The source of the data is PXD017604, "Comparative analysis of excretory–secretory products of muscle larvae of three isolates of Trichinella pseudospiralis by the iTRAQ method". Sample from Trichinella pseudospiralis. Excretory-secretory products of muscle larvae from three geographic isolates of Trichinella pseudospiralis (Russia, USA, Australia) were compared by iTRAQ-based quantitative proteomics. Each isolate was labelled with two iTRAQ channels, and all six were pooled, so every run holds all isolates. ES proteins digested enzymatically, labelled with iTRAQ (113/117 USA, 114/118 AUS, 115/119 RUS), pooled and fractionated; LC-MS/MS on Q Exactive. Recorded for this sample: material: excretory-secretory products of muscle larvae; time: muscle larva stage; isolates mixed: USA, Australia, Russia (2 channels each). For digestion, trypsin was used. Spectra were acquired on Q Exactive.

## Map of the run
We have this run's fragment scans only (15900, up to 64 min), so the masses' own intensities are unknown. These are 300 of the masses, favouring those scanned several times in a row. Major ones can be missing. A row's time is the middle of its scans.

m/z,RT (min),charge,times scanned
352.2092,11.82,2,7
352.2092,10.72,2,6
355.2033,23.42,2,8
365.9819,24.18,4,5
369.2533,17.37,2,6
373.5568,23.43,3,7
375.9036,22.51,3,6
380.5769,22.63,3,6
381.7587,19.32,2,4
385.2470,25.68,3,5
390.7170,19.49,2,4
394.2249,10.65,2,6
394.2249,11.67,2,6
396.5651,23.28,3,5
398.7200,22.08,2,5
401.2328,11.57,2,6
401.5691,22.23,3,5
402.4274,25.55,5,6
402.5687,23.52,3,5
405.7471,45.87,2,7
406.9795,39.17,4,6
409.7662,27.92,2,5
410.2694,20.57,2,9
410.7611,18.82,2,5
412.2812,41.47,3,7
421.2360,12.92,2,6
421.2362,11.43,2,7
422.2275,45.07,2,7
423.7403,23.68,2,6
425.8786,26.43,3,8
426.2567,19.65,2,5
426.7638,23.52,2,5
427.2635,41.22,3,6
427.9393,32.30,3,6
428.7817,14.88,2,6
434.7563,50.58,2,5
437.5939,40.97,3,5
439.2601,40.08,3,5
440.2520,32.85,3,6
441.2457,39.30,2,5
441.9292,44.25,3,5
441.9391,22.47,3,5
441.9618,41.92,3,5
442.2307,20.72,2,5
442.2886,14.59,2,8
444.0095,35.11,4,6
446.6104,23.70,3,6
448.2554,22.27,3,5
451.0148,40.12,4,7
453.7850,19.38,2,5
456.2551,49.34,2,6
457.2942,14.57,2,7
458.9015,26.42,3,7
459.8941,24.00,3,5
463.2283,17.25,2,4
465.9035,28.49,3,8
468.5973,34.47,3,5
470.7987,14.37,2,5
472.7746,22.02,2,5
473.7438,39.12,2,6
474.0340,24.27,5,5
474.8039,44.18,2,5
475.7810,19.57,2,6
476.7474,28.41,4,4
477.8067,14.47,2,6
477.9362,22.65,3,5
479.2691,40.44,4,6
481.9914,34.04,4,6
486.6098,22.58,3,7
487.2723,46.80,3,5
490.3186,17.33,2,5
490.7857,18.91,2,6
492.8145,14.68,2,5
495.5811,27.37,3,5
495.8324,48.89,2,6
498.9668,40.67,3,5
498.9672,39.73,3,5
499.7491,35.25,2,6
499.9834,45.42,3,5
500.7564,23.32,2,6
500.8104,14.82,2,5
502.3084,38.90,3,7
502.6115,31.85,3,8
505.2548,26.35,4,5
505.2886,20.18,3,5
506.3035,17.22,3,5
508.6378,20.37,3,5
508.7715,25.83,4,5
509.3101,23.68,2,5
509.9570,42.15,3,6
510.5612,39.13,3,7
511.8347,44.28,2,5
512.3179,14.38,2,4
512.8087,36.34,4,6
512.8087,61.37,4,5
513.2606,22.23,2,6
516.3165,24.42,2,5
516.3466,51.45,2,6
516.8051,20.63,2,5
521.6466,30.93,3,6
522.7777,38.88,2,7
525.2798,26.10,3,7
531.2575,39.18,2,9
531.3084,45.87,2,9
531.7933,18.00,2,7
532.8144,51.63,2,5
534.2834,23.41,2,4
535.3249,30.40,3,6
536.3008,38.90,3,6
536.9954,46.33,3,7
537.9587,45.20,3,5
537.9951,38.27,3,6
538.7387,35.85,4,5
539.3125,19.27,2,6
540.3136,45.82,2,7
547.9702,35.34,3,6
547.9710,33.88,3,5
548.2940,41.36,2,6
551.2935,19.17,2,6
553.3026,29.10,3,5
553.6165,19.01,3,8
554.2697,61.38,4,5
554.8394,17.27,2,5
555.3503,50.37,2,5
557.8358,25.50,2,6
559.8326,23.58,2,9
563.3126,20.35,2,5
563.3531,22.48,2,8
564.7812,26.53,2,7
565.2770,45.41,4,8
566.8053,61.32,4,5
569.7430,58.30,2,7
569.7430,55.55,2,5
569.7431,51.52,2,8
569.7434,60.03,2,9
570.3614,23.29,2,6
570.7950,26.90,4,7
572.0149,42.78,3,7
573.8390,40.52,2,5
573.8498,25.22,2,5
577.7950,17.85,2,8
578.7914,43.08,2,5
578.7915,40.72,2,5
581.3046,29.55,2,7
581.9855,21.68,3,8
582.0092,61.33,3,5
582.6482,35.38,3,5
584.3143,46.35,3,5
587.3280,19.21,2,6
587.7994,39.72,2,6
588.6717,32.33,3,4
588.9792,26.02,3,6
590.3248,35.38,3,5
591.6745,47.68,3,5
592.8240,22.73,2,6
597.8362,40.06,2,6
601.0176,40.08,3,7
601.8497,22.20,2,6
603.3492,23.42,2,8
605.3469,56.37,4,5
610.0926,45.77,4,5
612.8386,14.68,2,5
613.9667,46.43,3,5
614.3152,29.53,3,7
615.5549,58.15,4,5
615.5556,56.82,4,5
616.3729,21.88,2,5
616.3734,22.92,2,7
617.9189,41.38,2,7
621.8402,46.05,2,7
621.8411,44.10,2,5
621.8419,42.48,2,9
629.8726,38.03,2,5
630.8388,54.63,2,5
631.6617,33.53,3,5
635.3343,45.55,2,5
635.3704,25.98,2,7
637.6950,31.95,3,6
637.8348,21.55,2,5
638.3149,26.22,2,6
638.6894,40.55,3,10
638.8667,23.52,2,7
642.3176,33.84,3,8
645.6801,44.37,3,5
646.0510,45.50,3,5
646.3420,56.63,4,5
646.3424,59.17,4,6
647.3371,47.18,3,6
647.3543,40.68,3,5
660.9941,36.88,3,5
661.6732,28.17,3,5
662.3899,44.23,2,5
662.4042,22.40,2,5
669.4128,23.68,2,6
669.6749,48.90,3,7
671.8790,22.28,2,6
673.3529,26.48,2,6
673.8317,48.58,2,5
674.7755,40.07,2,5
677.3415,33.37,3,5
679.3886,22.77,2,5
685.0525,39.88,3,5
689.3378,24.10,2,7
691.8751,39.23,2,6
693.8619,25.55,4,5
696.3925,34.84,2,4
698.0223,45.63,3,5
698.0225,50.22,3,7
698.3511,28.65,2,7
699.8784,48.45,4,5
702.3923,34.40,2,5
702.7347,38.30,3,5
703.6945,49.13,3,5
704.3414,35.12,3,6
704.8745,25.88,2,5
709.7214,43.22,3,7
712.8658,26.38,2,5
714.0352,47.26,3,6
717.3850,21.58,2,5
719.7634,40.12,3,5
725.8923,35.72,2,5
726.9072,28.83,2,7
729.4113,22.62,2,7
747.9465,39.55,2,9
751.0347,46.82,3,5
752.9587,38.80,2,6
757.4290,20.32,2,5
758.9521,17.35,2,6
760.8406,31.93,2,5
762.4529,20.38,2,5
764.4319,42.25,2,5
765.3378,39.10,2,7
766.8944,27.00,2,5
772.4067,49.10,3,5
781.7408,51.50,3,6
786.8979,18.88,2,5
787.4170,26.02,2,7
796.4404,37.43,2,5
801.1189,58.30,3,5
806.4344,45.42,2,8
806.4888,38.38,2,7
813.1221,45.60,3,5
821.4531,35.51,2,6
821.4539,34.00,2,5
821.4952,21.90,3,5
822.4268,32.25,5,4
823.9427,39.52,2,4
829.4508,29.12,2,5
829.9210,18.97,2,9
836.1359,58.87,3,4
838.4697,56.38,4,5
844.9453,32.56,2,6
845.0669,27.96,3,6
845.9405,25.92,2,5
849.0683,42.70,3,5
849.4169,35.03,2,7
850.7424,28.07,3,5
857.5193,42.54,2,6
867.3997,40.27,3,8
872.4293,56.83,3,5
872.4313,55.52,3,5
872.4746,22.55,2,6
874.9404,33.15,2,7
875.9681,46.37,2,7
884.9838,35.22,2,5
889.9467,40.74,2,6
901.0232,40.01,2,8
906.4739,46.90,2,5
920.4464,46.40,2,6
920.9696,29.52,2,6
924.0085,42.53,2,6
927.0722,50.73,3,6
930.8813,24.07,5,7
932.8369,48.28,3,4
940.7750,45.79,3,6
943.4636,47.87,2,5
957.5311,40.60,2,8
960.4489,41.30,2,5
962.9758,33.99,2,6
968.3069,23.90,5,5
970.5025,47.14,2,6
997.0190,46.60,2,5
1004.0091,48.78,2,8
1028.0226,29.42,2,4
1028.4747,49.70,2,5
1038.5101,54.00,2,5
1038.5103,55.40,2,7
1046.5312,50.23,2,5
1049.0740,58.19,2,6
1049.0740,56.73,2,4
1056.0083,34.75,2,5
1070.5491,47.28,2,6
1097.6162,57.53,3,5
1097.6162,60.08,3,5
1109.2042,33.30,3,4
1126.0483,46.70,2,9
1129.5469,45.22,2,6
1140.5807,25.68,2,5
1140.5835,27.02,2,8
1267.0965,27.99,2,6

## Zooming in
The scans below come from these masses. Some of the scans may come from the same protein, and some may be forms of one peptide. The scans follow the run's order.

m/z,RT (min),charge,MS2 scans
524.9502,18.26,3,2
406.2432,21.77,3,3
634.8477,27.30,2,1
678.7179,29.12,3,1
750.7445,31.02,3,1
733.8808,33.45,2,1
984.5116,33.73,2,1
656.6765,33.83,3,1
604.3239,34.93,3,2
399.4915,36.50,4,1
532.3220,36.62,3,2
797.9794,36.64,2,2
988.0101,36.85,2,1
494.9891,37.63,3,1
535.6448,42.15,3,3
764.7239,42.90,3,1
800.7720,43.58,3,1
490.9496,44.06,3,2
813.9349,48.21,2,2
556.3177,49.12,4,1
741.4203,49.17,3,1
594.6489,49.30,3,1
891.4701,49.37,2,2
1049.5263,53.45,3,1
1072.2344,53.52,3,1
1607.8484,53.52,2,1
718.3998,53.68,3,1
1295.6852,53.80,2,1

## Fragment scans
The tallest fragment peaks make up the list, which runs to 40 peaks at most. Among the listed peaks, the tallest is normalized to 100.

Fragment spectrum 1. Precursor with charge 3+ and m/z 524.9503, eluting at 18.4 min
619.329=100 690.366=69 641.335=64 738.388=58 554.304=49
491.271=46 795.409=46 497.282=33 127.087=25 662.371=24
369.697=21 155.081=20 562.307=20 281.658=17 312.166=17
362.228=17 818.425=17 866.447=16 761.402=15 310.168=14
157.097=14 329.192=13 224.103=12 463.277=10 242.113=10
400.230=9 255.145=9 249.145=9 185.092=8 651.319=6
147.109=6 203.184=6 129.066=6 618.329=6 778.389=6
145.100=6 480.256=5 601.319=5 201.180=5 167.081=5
Putative IDs: unidentified

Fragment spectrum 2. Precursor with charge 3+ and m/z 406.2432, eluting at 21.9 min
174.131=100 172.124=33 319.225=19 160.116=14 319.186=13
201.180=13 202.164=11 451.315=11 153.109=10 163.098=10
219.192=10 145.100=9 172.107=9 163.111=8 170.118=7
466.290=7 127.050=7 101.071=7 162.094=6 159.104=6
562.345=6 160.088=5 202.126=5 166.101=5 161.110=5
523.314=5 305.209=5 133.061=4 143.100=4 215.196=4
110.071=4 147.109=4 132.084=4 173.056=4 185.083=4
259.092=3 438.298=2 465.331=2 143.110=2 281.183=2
Putative IDs: unknown

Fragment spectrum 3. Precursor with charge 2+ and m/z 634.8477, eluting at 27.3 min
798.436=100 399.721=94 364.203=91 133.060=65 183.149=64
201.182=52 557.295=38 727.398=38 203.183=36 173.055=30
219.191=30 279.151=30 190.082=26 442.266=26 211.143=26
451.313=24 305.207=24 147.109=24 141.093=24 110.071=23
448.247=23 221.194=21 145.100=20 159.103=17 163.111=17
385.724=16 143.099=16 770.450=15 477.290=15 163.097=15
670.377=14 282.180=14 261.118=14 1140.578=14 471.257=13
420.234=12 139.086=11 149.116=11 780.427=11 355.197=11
Putative IDs:
1. (+304.21)-HDLGAPIAGN | 0.99
Annotated peaks:
110.071 imm H
133.060 y(1)+
173.055 y(2)-NH3+
183.149 int PI-CO
190.082 y(2)+
211.143 int PI
261.118 y(3)+
282.180 int API
399.721 b(5)++
442.266 b(1)+
448.247 b(6)++
471.257 y(5)+
557.295 b(2)+
670.377 b(3)+
727.398 b(4)+
780.427 b(5)-H2O+
798.436 b(5)+

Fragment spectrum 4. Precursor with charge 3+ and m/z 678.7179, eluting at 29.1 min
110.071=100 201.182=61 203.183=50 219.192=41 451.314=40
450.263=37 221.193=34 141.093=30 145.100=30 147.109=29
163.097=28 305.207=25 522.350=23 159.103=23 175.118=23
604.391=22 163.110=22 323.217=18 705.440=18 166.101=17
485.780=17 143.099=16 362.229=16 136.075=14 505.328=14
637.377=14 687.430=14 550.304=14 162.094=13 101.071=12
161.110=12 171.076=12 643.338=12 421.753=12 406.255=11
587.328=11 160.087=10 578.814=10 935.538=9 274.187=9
Putative IDs:
1. (+304.21)-TVVTHGAEGQLDAK(+304.21) | 0.99
Annotated peaks:
101.071 imm Q
110.071 imm H
406.255 b(1)+
421.753 b(5)++
450.263 b(6)++
451.314 y(1)+
485.780 b(7)++
505.328 b(2)+
522.350 y(2)+
550.304 b(8)++
578.814 b(9)++
604.391 b(3)+
637.377 y(3)+
687.430 b(4)-H2O+
705.440 b(4)+
935.538 y(6)+

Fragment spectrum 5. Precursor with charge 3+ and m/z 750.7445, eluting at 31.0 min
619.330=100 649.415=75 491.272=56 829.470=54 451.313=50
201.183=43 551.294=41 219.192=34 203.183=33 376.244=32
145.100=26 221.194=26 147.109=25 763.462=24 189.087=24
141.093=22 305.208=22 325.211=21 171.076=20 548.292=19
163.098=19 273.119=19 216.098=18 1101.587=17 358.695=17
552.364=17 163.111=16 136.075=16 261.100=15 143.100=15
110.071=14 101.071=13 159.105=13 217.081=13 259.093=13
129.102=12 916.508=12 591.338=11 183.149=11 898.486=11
Putative IDs:
1. (+304.21)-AN(+0.98)GAPISQGVDTANPTK(+304.21) | 0.99
Annotated peaks:
101.071 imm Q
189.087 int DT-CO
216.098 int SQ
217.081 int DT
273.119 int SQG
305.208 intact tag
325.211 y(3)++
376.244 b(1)+
451.313 y(1)+
491.272 b(2)+
548.292 b(3)+
552.364 y(2)+
591.338 a(4)+
619.330 b(4)+
649.415 y(3)+
763.462 y(4)+
829.470 b(6)+
898.486 b(7)-H2O+
916.508 b(7)+
1101.587 b(9)+

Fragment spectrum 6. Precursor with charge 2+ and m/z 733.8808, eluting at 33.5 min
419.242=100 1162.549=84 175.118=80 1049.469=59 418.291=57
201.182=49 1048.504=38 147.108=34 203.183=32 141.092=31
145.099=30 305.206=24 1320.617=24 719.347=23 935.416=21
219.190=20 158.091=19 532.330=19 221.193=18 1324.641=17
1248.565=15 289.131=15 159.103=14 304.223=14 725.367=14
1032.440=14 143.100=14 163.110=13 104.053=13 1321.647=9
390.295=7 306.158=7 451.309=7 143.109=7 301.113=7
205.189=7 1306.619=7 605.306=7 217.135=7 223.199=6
Putative IDs:
1. (+304.21)-INSENADLMR | 0.99
Annotated peaks:
104.053 imm M
158.091 y(1)-NH3+
175.118 y(1)+
289.131 y(2)-NH3+
301.113 int NAD
306.158 y(2)+
390.295 a(1)+
418.291 b(1)+
419.242 y(3)+
532.330 b(2)+
605.306 y(5)+
719.347 y(6)+
725.367 parent-NH3++
935.416 y(8)+
1032.440 y(9)-NH3+
1048.504 b(7)+
1049.469 y(9)+

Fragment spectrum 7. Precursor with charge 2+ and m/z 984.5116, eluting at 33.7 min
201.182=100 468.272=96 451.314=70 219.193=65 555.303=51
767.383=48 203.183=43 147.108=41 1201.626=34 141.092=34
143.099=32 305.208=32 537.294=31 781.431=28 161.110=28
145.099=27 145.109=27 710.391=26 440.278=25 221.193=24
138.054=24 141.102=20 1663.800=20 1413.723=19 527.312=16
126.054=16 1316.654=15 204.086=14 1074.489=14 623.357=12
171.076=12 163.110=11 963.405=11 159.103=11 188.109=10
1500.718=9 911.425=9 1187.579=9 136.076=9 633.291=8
Putative IDs:
1. (+304.21)-YSPN(+0.98)GSYIASGDK(+304.21) | 0.99
Annotated peaks:
136.076 imm Y
305.208 intact tag
440.278 a(1)+
451.314 y(1)+
468.272 b(1)+
527.312 a(2)+
537.294 b(2)-H2O+
555.303 b(2)+
623.357 y(3)+
710.391 y(4)+
767.383 b(4)+
781.431 y(5)+
911.425 b(6)+
1074.489 b(7)+
1187.579 b(8)+
1201.626 y(9)+
1316.654 y(10)+

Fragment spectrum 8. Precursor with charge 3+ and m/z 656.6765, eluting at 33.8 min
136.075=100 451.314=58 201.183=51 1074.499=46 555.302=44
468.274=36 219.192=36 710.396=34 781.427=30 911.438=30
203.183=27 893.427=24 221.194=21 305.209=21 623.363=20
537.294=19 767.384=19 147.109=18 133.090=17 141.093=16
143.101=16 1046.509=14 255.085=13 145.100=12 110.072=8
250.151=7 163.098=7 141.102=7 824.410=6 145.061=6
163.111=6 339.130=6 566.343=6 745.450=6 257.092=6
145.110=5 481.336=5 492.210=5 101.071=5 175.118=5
Same neutral mass as scan 7, in a different charge state and at about the same time. Recurring here: scan 7's b(2)+, b(4)+, b(6)+, b(7)+, y(1)+, y(3)+, y(4)+ and y(5)+.
Putative IDs:
1. (+304.21)-YSPN(+0.98)GSYIASGDK(+304.21) | 0.98
Annotated peaks:
136.075 imm Y
145.061 int GS
305.209 intact tag
451.314 y(1)+
468.274 b(1)+
537.294 b(2)-H2O+
555.302 b(2)+
566.343 y(2)+
623.363 y(3)+
710.396 y(4)+
767.384 b(4)+
781.427 y(5)+
824.410 b(5)+
893.427 b(6)-H2O+
911.438 b(6)+
1046.509 a(7)+
1074.499 b(7)+

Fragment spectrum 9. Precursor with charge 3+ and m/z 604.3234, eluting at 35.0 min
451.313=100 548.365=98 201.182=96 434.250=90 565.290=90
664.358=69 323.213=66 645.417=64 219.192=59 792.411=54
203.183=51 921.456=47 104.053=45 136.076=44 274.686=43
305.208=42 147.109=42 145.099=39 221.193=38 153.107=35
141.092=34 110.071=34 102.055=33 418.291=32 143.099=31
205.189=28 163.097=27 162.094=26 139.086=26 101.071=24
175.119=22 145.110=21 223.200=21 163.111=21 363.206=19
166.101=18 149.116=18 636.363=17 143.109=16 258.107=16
Putative IDs:
1. (+304.21)-EMVQEMNPPK(+304.21) | 0.98
Annotated peaks:
101.071 imm Q
102.055 imm E
104.053 imm M
258.107 int QE
274.686 y(2)++
305.208 intact tag
323.213 y(3)++
434.250 b(1)+
451.313 y(1)+
548.365 y(2)+
565.290 b(2)+
636.363 a(3)+
645.417 y(3)+
664.358 b(3)+
792.411 b(4)+
921.456 b(5)+

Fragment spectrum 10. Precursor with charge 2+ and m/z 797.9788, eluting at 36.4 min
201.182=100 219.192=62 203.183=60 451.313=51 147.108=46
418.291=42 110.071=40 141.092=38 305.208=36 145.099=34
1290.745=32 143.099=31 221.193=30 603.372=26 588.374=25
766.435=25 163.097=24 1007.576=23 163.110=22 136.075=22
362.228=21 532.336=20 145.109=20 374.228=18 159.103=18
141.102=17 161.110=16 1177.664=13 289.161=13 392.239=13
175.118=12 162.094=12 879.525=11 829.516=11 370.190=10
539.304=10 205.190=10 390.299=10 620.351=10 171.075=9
Putative IDs:
1. (+304.21)-INAYLQHK(+304.21) | 0.99
Annotated peaks:
110.071 imm H
136.075 imm Y
305.208 intact tag
390.299 a(1)+
418.291 b(1)+
451.313 y(1)+
532.336 b(2)+
588.374 y(2)+
603.372 b(3)+
766.435 b(4)+
829.516 y(4)+
879.525 b(5)+
1007.576 b(6)+
1177.664 y(7)+

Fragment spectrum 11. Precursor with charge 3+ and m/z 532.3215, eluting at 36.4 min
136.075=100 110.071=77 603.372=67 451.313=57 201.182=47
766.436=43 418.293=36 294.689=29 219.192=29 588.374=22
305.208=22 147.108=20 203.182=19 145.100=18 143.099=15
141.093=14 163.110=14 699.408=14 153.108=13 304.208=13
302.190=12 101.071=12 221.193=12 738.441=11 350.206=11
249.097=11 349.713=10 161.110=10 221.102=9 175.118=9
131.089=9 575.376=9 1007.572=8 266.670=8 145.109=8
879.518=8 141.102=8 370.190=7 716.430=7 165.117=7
Same neutral mass as scan 10, at another charge and at about the same time. The peaks in common include that scan's b(1)+, b(3)+, b(4)+, b(5)+, b(6)+, y(1)+ and y(2)+.
Putative IDs:
1. (+304.21)-INAYLQHK(+304.21) | 0.99
Annotated peaks:
101.071 imm Q
110.071 imm H
136.075 imm Y
294.689 y(2)++
305.208 intact tag
350.206 y(3)-NH3++
418.293 b(1)+
451.313 y(1)+
575.376 a(3)+
588.374 y(2)+
603.372 b(3)+
699.408 y(3)-NH3+
716.430 y(3)+
738.441 a(4)+
766.436 b(4)+
879.518 b(5)+
1007.572 b(6)+

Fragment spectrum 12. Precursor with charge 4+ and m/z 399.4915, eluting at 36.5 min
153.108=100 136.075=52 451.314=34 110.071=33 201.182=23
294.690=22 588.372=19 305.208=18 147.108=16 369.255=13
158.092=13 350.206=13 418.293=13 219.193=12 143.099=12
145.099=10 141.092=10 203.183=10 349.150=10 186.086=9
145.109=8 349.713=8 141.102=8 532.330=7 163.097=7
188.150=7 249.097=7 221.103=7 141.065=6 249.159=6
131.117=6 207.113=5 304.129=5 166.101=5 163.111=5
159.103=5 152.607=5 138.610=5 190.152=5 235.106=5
The same neutral mass as scan 11, in a different charge state and at about the same time. Recurring here: that scan's b(1)+, y(1)+, y(2)+ and y(2)++.
Putative IDs:
1. (+304.21)-INAYLQHK(+304.21) | 0.95
Annotated peaks:
110.071 imm H
136.075 imm Y
294.690 y(2)++
305.208 intact tag
349.150 int NAY
350.206 y(3)-NH3++
418.293 b(1)+
451.314 y(1)+
532.330 b(2)+
588.372 y(2)+

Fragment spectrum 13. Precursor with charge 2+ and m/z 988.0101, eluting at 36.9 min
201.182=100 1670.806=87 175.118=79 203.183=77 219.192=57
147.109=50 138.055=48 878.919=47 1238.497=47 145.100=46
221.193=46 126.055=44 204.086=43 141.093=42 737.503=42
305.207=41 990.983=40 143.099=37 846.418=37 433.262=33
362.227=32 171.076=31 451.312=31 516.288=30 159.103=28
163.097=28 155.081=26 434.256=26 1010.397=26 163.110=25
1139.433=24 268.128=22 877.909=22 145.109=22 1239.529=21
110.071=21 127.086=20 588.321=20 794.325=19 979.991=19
Putative IDs:
1. (+304.21)-K(+304.21)VESEC(+45.99)ENLNR | 0.95
Annotated peaks:
175.118 y(1)+
516.288 y(4)+
737.503 b(1)+
794.325 y(6)+
1010.397 y(8)+
1139.433 y(9)+
1238.497 y(10)+

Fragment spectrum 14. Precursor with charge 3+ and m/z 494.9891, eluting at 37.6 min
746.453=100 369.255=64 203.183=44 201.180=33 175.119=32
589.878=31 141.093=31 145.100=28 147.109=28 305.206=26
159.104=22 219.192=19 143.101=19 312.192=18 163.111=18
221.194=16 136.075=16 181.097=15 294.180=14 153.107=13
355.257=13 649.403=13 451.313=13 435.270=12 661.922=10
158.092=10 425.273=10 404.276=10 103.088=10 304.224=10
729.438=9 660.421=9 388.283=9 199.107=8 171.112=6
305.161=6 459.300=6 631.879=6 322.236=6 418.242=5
Putative IDs:
1. (+304.21)-K(+304.21)PTLLFR | 0.75
2. other | 0.25
Annotated peaks:
158.092 y(1)-NH3+
175.119 y(1)+
294.180 int PTL-H2O
305.161 y(2)-NH3+
312.192 int PTL
369.255 b(1)++
418.242 y(3)-NH3+
425.273 int PTLL
435.270 y(3)+
459.300 b(3)-H2O++
649.403 y(5)+
746.453 y(6)+

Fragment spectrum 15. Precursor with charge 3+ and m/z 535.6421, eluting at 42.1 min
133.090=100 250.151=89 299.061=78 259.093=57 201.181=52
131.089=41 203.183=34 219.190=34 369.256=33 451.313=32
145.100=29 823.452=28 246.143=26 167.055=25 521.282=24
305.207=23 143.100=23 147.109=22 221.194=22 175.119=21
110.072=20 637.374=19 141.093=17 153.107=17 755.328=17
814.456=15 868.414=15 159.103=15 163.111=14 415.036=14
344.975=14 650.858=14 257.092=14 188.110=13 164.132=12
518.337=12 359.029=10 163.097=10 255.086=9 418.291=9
Putative IDs:
1. (+304.21)-K(+304.21)IGQFVC(+45.99)R | 0.65
2. other | 0.35
Annotated peaks:
175.119 y(1)+
369.256 b(1)++
518.337 b(4)++
755.328 y(6)+
868.414 y(7)+

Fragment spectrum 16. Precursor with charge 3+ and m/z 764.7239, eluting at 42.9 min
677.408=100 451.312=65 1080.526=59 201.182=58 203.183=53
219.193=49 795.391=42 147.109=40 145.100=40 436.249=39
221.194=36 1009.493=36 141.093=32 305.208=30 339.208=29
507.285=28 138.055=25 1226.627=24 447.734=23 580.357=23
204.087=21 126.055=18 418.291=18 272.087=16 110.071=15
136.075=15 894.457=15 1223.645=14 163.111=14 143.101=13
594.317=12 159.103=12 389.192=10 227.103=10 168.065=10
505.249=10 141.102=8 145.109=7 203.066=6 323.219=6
Putative IDs:
1. (+304.21)-MASSNVDAVSDSFPEK(+304.21) | 0.99
Annotated peaks:
203.066 int SD
227.103 int PE
305.208 intact tag
339.208 y(3)++
436.249 b(1)+
451.312 y(1)+
507.285 b(2)+
580.357 y(2)+
594.317 b(3)+
677.408 y(3)+
795.391 b(5)+
894.457 b(6)+
1009.493 b(7)+
1080.526 b(8)+

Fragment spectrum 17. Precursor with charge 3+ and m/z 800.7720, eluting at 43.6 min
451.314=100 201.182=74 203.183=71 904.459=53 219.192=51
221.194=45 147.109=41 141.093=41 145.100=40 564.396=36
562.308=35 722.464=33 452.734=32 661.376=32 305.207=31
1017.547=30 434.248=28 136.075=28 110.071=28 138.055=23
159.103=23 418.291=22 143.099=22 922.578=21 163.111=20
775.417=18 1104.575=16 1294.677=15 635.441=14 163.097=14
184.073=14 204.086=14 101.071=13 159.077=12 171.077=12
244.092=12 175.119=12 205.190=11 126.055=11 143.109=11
Putative IDs:
1. (+304.21)-EQVNELSSTN(+0.98)ASLSAIK(+304.21) | 0.80
2. (+304.21)-EQVNELSSTNASLSAIK(+304.21) picked at isotope +1 | 0.05
Annotated peaks (first sequence):
101.071 imm Q
434.248 b(1)+
451.314 y(1)+
562.308 b(2)+
564.396 y(2)+
661.376 b(3)+
722.464 y(4)+
775.417 b(4)+
904.459 b(5)+
922.578 y(6)+
1017.547 b(6)+
1104.575 b(7)+

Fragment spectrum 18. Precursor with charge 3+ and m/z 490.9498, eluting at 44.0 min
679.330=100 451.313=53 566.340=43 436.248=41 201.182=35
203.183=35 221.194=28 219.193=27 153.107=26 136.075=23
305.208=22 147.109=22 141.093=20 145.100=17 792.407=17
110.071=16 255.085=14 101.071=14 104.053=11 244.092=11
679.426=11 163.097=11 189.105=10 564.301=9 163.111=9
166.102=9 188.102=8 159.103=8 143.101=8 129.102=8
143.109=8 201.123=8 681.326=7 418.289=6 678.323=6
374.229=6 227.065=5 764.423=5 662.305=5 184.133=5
Putative IDs:
1. (+304.21)-MQDLIDK(+304.21) | 0.99
Annotated peaks:
101.071 imm Q
104.053 imm M
305.208 intact tag
436.248 b(1)+
451.313 y(1)+
564.301 b(2)+
566.340 y(2)+
662.305 b(3)-NH3+
679.330 b(3)+
679.426 y(3)+
764.423 a(4)+
792.407 b(4)+

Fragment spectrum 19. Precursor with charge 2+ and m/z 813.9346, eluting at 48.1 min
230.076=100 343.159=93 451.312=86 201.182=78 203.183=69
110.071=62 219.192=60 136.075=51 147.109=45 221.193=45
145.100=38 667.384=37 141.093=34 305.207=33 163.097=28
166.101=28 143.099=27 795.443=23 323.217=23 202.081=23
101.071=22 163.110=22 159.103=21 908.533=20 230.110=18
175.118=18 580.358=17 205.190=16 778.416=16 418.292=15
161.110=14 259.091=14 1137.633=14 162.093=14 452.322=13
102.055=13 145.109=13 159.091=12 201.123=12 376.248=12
Putative IDs:
1. NDLFTQLQSEK(+304.21) | 0.99
Annotated peaks:
101.071 imm Q
102.055 imm E
202.081 a(2)+
230.076 b(2)+
343.159 b(3)+
451.312 y(1)+
580.358 y(2)+
667.384 y(3)+
778.416 y(4)-NH3+
795.443 y(4)+
908.533 y(5)+
1137.633 y(7)+

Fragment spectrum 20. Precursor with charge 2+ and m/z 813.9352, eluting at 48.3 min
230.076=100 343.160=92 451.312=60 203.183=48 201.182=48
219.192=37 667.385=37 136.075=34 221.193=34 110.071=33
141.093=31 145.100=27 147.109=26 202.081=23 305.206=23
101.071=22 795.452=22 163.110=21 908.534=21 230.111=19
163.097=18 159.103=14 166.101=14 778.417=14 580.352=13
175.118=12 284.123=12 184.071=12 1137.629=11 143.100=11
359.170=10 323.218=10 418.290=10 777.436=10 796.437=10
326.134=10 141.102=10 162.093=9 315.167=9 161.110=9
The same precursor as scan 19 and at about the same time. Recurring here: scan 19's b(2)+, b(3)+, y(1)+, y(2)+, y(3)+, y(4)+, y(5)+ and y(7)+.
Putative IDs:
1. NDLFTQLQSEK(+304.21) | 0.99
Annotated peaks:
101.071 imm Q
202.081 a(2)+
230.076 b(2)+
230.111 int TQ
315.167 a(3)+
326.134 b(3)-NH3+
343.160 b(3)+
451.312 y(1)+
580.352 y(2)+
667.385 y(3)+
777.436 y(4)-H2O+
778.417 y(4)-NH3+
795.452 y(4)+
908.534 y(5)+
1137.629 y(7)+

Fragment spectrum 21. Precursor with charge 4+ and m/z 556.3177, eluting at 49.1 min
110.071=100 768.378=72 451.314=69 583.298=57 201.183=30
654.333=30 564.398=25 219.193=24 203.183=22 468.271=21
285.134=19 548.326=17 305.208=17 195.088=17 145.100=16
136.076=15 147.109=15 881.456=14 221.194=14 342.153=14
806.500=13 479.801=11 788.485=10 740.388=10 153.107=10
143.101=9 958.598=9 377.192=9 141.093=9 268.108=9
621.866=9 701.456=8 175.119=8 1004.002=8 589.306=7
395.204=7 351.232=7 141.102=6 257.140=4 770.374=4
Putative IDs:
1. (+304.21)-YDANIVFHGLSHIK(+304.21) | 0.99
Annotated peaks:
110.071 imm H
136.076 imm Y
195.088 int HG
257.140 int FH-CO
285.134 int FH
305.208 intact tag
342.153 int FHG
351.232 y(3)++
395.204 int HGLS
451.314 y(1)+
468.271 b(1)+
479.801 y(6)++
548.326 y(7)++
564.398 y(2)+
583.298 b(2)+
621.866 y(8)++
654.333 b(3)+
701.456 y(3)+
768.378 b(4)+
788.485 y(4)+
881.456 b(5)+
958.598 y(6)+

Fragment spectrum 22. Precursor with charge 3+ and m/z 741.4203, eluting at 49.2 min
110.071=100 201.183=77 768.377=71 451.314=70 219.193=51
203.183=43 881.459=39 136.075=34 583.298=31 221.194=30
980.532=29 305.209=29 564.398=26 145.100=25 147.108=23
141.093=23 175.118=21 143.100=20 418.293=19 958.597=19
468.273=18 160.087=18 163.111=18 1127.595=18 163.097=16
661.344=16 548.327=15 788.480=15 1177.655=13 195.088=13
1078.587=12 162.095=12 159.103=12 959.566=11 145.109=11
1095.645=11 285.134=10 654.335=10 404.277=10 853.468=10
The same neutral mass as scan 21, at another charge and at about the same time. Recurring here: scan 21's b(3)+, b(4)+, b(5)+, y(1)+, y(2)+, y(4)+, y(6)+ and y(7)++.
Putative IDs:
1. (+304.21)-YDANIVFHGLSHIK(+304.21) | 0.99
Annotated peaks:
110.071 imm H
136.075 imm Y
195.088 int HG
285.134 int FH
305.209 intact tag
451.314 y(1)+
468.273 b(1)+
548.327 y(7)++
564.398 y(2)+
583.298 b(2)+
654.335 b(3)+
661.344 b(9)++
768.377 b(4)+
788.480 y(4)+
853.468 a(5)+
881.459 b(5)+
958.597 y(6)+
980.532 b(6)+
1095.645 y(7)+
1127.595 b(7)+

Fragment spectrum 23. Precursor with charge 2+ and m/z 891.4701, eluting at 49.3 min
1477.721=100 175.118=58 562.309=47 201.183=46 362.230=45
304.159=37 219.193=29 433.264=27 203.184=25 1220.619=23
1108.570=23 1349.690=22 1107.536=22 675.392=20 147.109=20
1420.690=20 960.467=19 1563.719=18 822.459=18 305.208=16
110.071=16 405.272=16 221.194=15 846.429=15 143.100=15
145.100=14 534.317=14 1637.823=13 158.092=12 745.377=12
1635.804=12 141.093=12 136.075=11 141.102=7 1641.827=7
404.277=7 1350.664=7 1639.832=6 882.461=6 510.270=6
Putative IDs:
1. (+304.21)-GAELFNTAIQEER | 0.99
Annotated peaks:
158.092 y(1)-NH3+
175.118 y(1)+
304.159 y(2)+
305.208 intact tag
362.230 b(1)+
405.272 a(2)+
433.264 b(2)+
534.317 a(3)+
562.309 b(3)+
675.392 b(4)+
745.377 y(6)+
822.459 b(5)+
846.429 y(7)+
882.461 parent-H2O++
960.467 y(8)+
1107.536 y(9)+
1220.619 y(10)+
1420.690 y(12)+

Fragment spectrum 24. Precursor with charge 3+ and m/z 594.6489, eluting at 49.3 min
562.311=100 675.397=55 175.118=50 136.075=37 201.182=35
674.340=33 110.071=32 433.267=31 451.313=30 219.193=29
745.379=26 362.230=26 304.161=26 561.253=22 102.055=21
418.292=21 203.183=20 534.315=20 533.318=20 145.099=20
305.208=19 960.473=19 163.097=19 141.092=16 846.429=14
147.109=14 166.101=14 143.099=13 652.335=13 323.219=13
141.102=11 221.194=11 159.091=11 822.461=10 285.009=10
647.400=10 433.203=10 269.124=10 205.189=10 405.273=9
The same neutral mass as scan 23, in a different charge state and at about the same time. The peaks in common include that scan's b(3)+, b(4)+, b(5)+, y(1)+, y(2)+, y(6)+, y(7)+ and y(8)+.
Putative IDs:
1. (+304.21)-GAELFNTAIQEER | 0.99
Annotated peaks:
102.055 imm E
175.118 y(1)+
304.161 y(2)+
362.230 b(1)+
405.273 a(2)+
433.203 y(3)+
433.267 b(2)+
534.315 a(3)+
561.253 y(4)+
562.311 b(3)+
647.400 a(4)+
674.340 y(5)+
675.397 b(4)+
745.379 y(6)+
822.461 b(5)+
846.429 y(7)+
960.473 y(8)+

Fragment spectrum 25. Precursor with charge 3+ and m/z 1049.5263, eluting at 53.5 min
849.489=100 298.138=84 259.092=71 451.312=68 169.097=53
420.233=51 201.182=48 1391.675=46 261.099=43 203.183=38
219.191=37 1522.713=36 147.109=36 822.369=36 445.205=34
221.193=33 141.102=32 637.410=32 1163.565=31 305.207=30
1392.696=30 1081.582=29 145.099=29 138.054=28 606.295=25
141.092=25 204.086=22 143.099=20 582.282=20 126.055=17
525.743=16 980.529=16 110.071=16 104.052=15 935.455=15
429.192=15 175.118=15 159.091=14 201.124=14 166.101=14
Putative IDs:
1. (+304.21)-N(+0.98)ADTDLDILDMPAEFVTMPDSVK(+304.21) | 0.99
Annotated peaks:
104.052 imm M
298.138 int PAE
305.207 intact tag
420.233 b(1)+
445.205 int PAEF
451.312 y(1)+
606.295 b(3)+
637.410 y(3)+
822.369 b(5)+
849.489 y(5)+
935.455 b(6)+
980.529 y(6)+
1081.582 y(7)+
1163.565 b(8)+
1391.675 b(10)+
1522.713 b(11)+

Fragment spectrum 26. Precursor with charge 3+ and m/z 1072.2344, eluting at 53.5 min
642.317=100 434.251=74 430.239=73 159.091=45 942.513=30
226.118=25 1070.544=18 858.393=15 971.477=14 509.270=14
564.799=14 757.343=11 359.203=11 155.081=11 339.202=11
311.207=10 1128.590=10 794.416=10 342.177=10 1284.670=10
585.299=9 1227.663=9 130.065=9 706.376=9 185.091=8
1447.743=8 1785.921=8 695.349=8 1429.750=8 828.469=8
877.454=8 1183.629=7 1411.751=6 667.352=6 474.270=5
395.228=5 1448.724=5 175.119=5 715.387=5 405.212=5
Putative IDs:
1. (+304.21)-EPPSLNWVTTPGALYTIVLTDPDAPSR | 0.99
Annotated peaks:
155.081 int PG
159.091 imm W
175.119 y(1)+
185.091 int PS
226.118 int PGA
339.202 int PGAL
342.177 y(3)-NH3+
359.203 y(3)+
395.228 int PPSL
405.212 int GALY
430.239 y(4)+
434.251 b(1)+
509.270 int PPSLN
642.317 y(6)+
695.349 int PPSLNW
715.387 b(4)+
757.343 y(7)+
828.469 b(5)+
858.393 y(8)+
942.513 b(6)+
971.477 y(9)+
1070.544 y(10)+
1128.590 b(7)+
1183.629 y(11)+
1227.663 b(8)+
1284.670 y(12)+
1411.751 b(10)-H2O+
1429.750 b(10)+
1447.743 y(13)+
1785.921 y(17)+

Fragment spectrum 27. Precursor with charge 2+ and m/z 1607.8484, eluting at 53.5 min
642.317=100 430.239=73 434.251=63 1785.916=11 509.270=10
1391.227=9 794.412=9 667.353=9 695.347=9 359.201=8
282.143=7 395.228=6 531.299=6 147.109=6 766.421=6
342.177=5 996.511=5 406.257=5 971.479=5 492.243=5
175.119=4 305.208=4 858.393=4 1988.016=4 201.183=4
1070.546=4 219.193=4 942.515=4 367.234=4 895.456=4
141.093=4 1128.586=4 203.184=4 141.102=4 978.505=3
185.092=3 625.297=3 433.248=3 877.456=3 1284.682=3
The same neutral mass as scan 26, in a different charge state and at about the same time. Shared peaks include that scan's y(3)+, y(4)+, y(6)+, y(8)+, y(9)+, y(10)+, y(12)+ and y(17)+.
Putative IDs:
1. (+304.21)-EPPSLNWVTTPGALYTIVLTDPDAPSR | 0.99
Annotated peaks:
175.119 y(1)+
185.092 int PS
282.143 int PPS
342.177 y(3)-NH3+
359.201 y(3)+
395.228 int PPSL
406.257 a(1)+
430.239 y(4)+
434.251 b(1)+
509.270 int PPSLN
531.299 b(2)+
625.297 y(6)-NH3+
642.317 y(6)+
695.347 int PPSLNW
858.393 y(8)+
942.515 b(6)+
971.479 y(9)+
1070.546 y(10)+
1128.586 b(7)+
1284.682 y(12)+
1391.227 y(26)++
1785.916 y(17)+
1988.016 y(19)+

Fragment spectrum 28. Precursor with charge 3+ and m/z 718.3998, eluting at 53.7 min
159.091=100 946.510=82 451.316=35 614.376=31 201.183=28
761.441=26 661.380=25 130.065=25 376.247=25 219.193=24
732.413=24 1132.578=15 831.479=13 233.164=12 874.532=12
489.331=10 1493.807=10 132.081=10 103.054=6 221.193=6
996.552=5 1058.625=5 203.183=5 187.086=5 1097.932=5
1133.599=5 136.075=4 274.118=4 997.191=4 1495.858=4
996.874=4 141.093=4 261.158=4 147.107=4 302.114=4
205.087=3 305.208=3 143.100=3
Putative IDs:
1. (+304.21)-ALGDAVDWFLFYK(+304.21) | 0.99
Annotated peaks:
136.075 imm Y
159.091 imm W
233.164 int FL-CO
261.158 int FL
274.118 int DW-CO
302.114 int DW
305.208 intact tag
376.247 b(1)+
451.316 y(1)+
489.331 b(2)+
614.376 y(2)+
661.380 b(4)+
732.413 b(5)+
761.441 y(3)+
831.479 b(6)+
874.532 y(4)+
946.510 b(7)+
1132.578 b(8)+

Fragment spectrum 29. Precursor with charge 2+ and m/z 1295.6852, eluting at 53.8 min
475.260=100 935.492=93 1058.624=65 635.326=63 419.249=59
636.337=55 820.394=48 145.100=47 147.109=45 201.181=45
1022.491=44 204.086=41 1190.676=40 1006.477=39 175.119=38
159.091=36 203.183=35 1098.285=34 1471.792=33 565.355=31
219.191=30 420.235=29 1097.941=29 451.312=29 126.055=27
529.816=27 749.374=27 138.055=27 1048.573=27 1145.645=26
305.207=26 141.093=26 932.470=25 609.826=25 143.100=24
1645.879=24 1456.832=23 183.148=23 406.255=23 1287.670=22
Putative IDs:
1. (+304.21)-NTDNAWIEAILIQLTDSNVR | 0.90
Annotated peaks:
159.091 imm W
175.119 y(1)+
419.249 b(1)+
475.260 y(4)+
635.326 b(3)+
749.374 b(4)+
820.394 b(5)+
932.470 y(8)+
1006.477 b(6)+
1471.792 y(13)+

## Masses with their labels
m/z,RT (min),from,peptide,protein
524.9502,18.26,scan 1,no label,-
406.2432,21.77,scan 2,no label,-
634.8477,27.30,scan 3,(+304.21)-HDLGAPIAGN,F40A3.3
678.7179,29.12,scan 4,(+304.21)-TVVTHGAEGQLDAK(+304.21),cher
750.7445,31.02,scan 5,(+304.21)-AN(+0.98)GAPISQGVDTANPTK(+304.21),-
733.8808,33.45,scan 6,(+304.21)-INSENADLMR,unc-54
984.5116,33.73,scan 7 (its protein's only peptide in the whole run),(+304.21)-YSPN(+0.98)GSYIASGDK(+304.21),flr (rests on one peptide)
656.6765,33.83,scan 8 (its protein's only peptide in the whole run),(+304.21)-YSPN(+0.98)GSYIASGDK(+304.21),flr (rests on one peptide)
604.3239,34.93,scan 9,(+304.21)-EMVQEMNPPK(+304.21),unc-54
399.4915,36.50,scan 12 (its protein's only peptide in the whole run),(+304.21)-INAYLQHK(+304.21),Serine protease 28 (A0A0V1IIF5) (rests on one peptide)
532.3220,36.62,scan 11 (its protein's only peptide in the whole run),(+304.21)-INAYLQHK(+304.21),Serine protease 28 (A0A0V1IIF5) (rests on one peptide)
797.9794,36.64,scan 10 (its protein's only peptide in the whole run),(+304.21)-INAYLQHK(+304.21),Serine protease 28 (A0A0V1IIF5) (rests on one peptide)
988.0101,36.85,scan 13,(+304.21)-K(+304.21)VESEC(+45.99)ENLNR,unc-54
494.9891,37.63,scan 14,(+304.21)-K(+304.21)PTLLFR (uncertain),"ZC168.2, if the peptide is right"
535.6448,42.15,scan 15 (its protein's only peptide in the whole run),(+304.21)-K(+304.21)IGQFVC(+45.99)R (uncertain),"Plancitoxin-1 (A0A0V1K332), if the peptide is right (rests on one peptide)"
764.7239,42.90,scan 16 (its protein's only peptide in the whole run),(+304.21)-MASSNVDAVSDSFPEK(+304.21),Ten-a (rests on one peptide)
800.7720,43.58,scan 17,(+304.21)-EQVNELSSTN(+0.98)ASLSAIK(+304.21) (uncertain),unc-54
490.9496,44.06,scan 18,(+304.21)-MQDLIDK(+304.21),unc-54
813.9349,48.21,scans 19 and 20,NDLFTQLQSEK(+304.21),unc-54
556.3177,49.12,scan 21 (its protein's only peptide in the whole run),(+304.21)-YDANIVFHGLSHIK(+304.21),Tstd3 (rests on one peptide)
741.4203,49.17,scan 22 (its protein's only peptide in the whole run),(+304.21)-YDANIVFHGLSHIK(+304.21),Tstd3 (rests on one peptide)
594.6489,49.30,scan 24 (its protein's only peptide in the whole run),(+304.21)-GAELFNTAIQEER,glod-4 (rests on one peptide)
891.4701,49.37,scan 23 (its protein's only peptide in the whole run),(+304.21)-GAELFNTAIQEER,glod-4 (rests on one peptide)
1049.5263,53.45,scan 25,(+304.21)-N(+0.98)ADTDLDILDMPAEFVTMPDSVK(+304.21),ZC168.2
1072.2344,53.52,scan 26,(+304.21)-EPPSLNWVTTPGALYTIVLTDPDAPSR,F40A3.3
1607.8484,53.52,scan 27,(+304.21)-EPPSLNWVTTPGALYTIVLTDPDAPSR,F40A3.3
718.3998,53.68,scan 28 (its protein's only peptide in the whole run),(+304.21)-ALGDAVDWFLFYK(+304.21),Deoxyribonuclease-2-alpha (A0A0V0YLH2) (rests on one peptide)
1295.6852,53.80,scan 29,(+304.21)-NTDNAWIEAILIQLTDSNVR,ZC168.2

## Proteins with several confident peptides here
- Scans 3, 26 and 27: 2 peptides of Phosphatidylethanolamine-binding-like protein F40A3.3 (F40A3.3, A0A0V0YE65). These scans cover residues 74-100 and 183-192 of its 211 residues.
- Scans 6, 9, 13, 17, 18, 19 and 20: 6 peptides of Myosin-3 (unc-54, A0A0V1ENN8). These scans cover residues 135-144, 934-944, 991-1001, 1329-1338, 1760-1776 and 1913-1919 of its 2006 residues.
- Scans 25 and 29: 2 peptides of ADP-ribose pyrophosphatase, mitochondrial (ZC168.2, A0A0V1IZA0). These scans cover residues 338-360 and 406-425 of its 515 residues. Scan 14 may belong here too.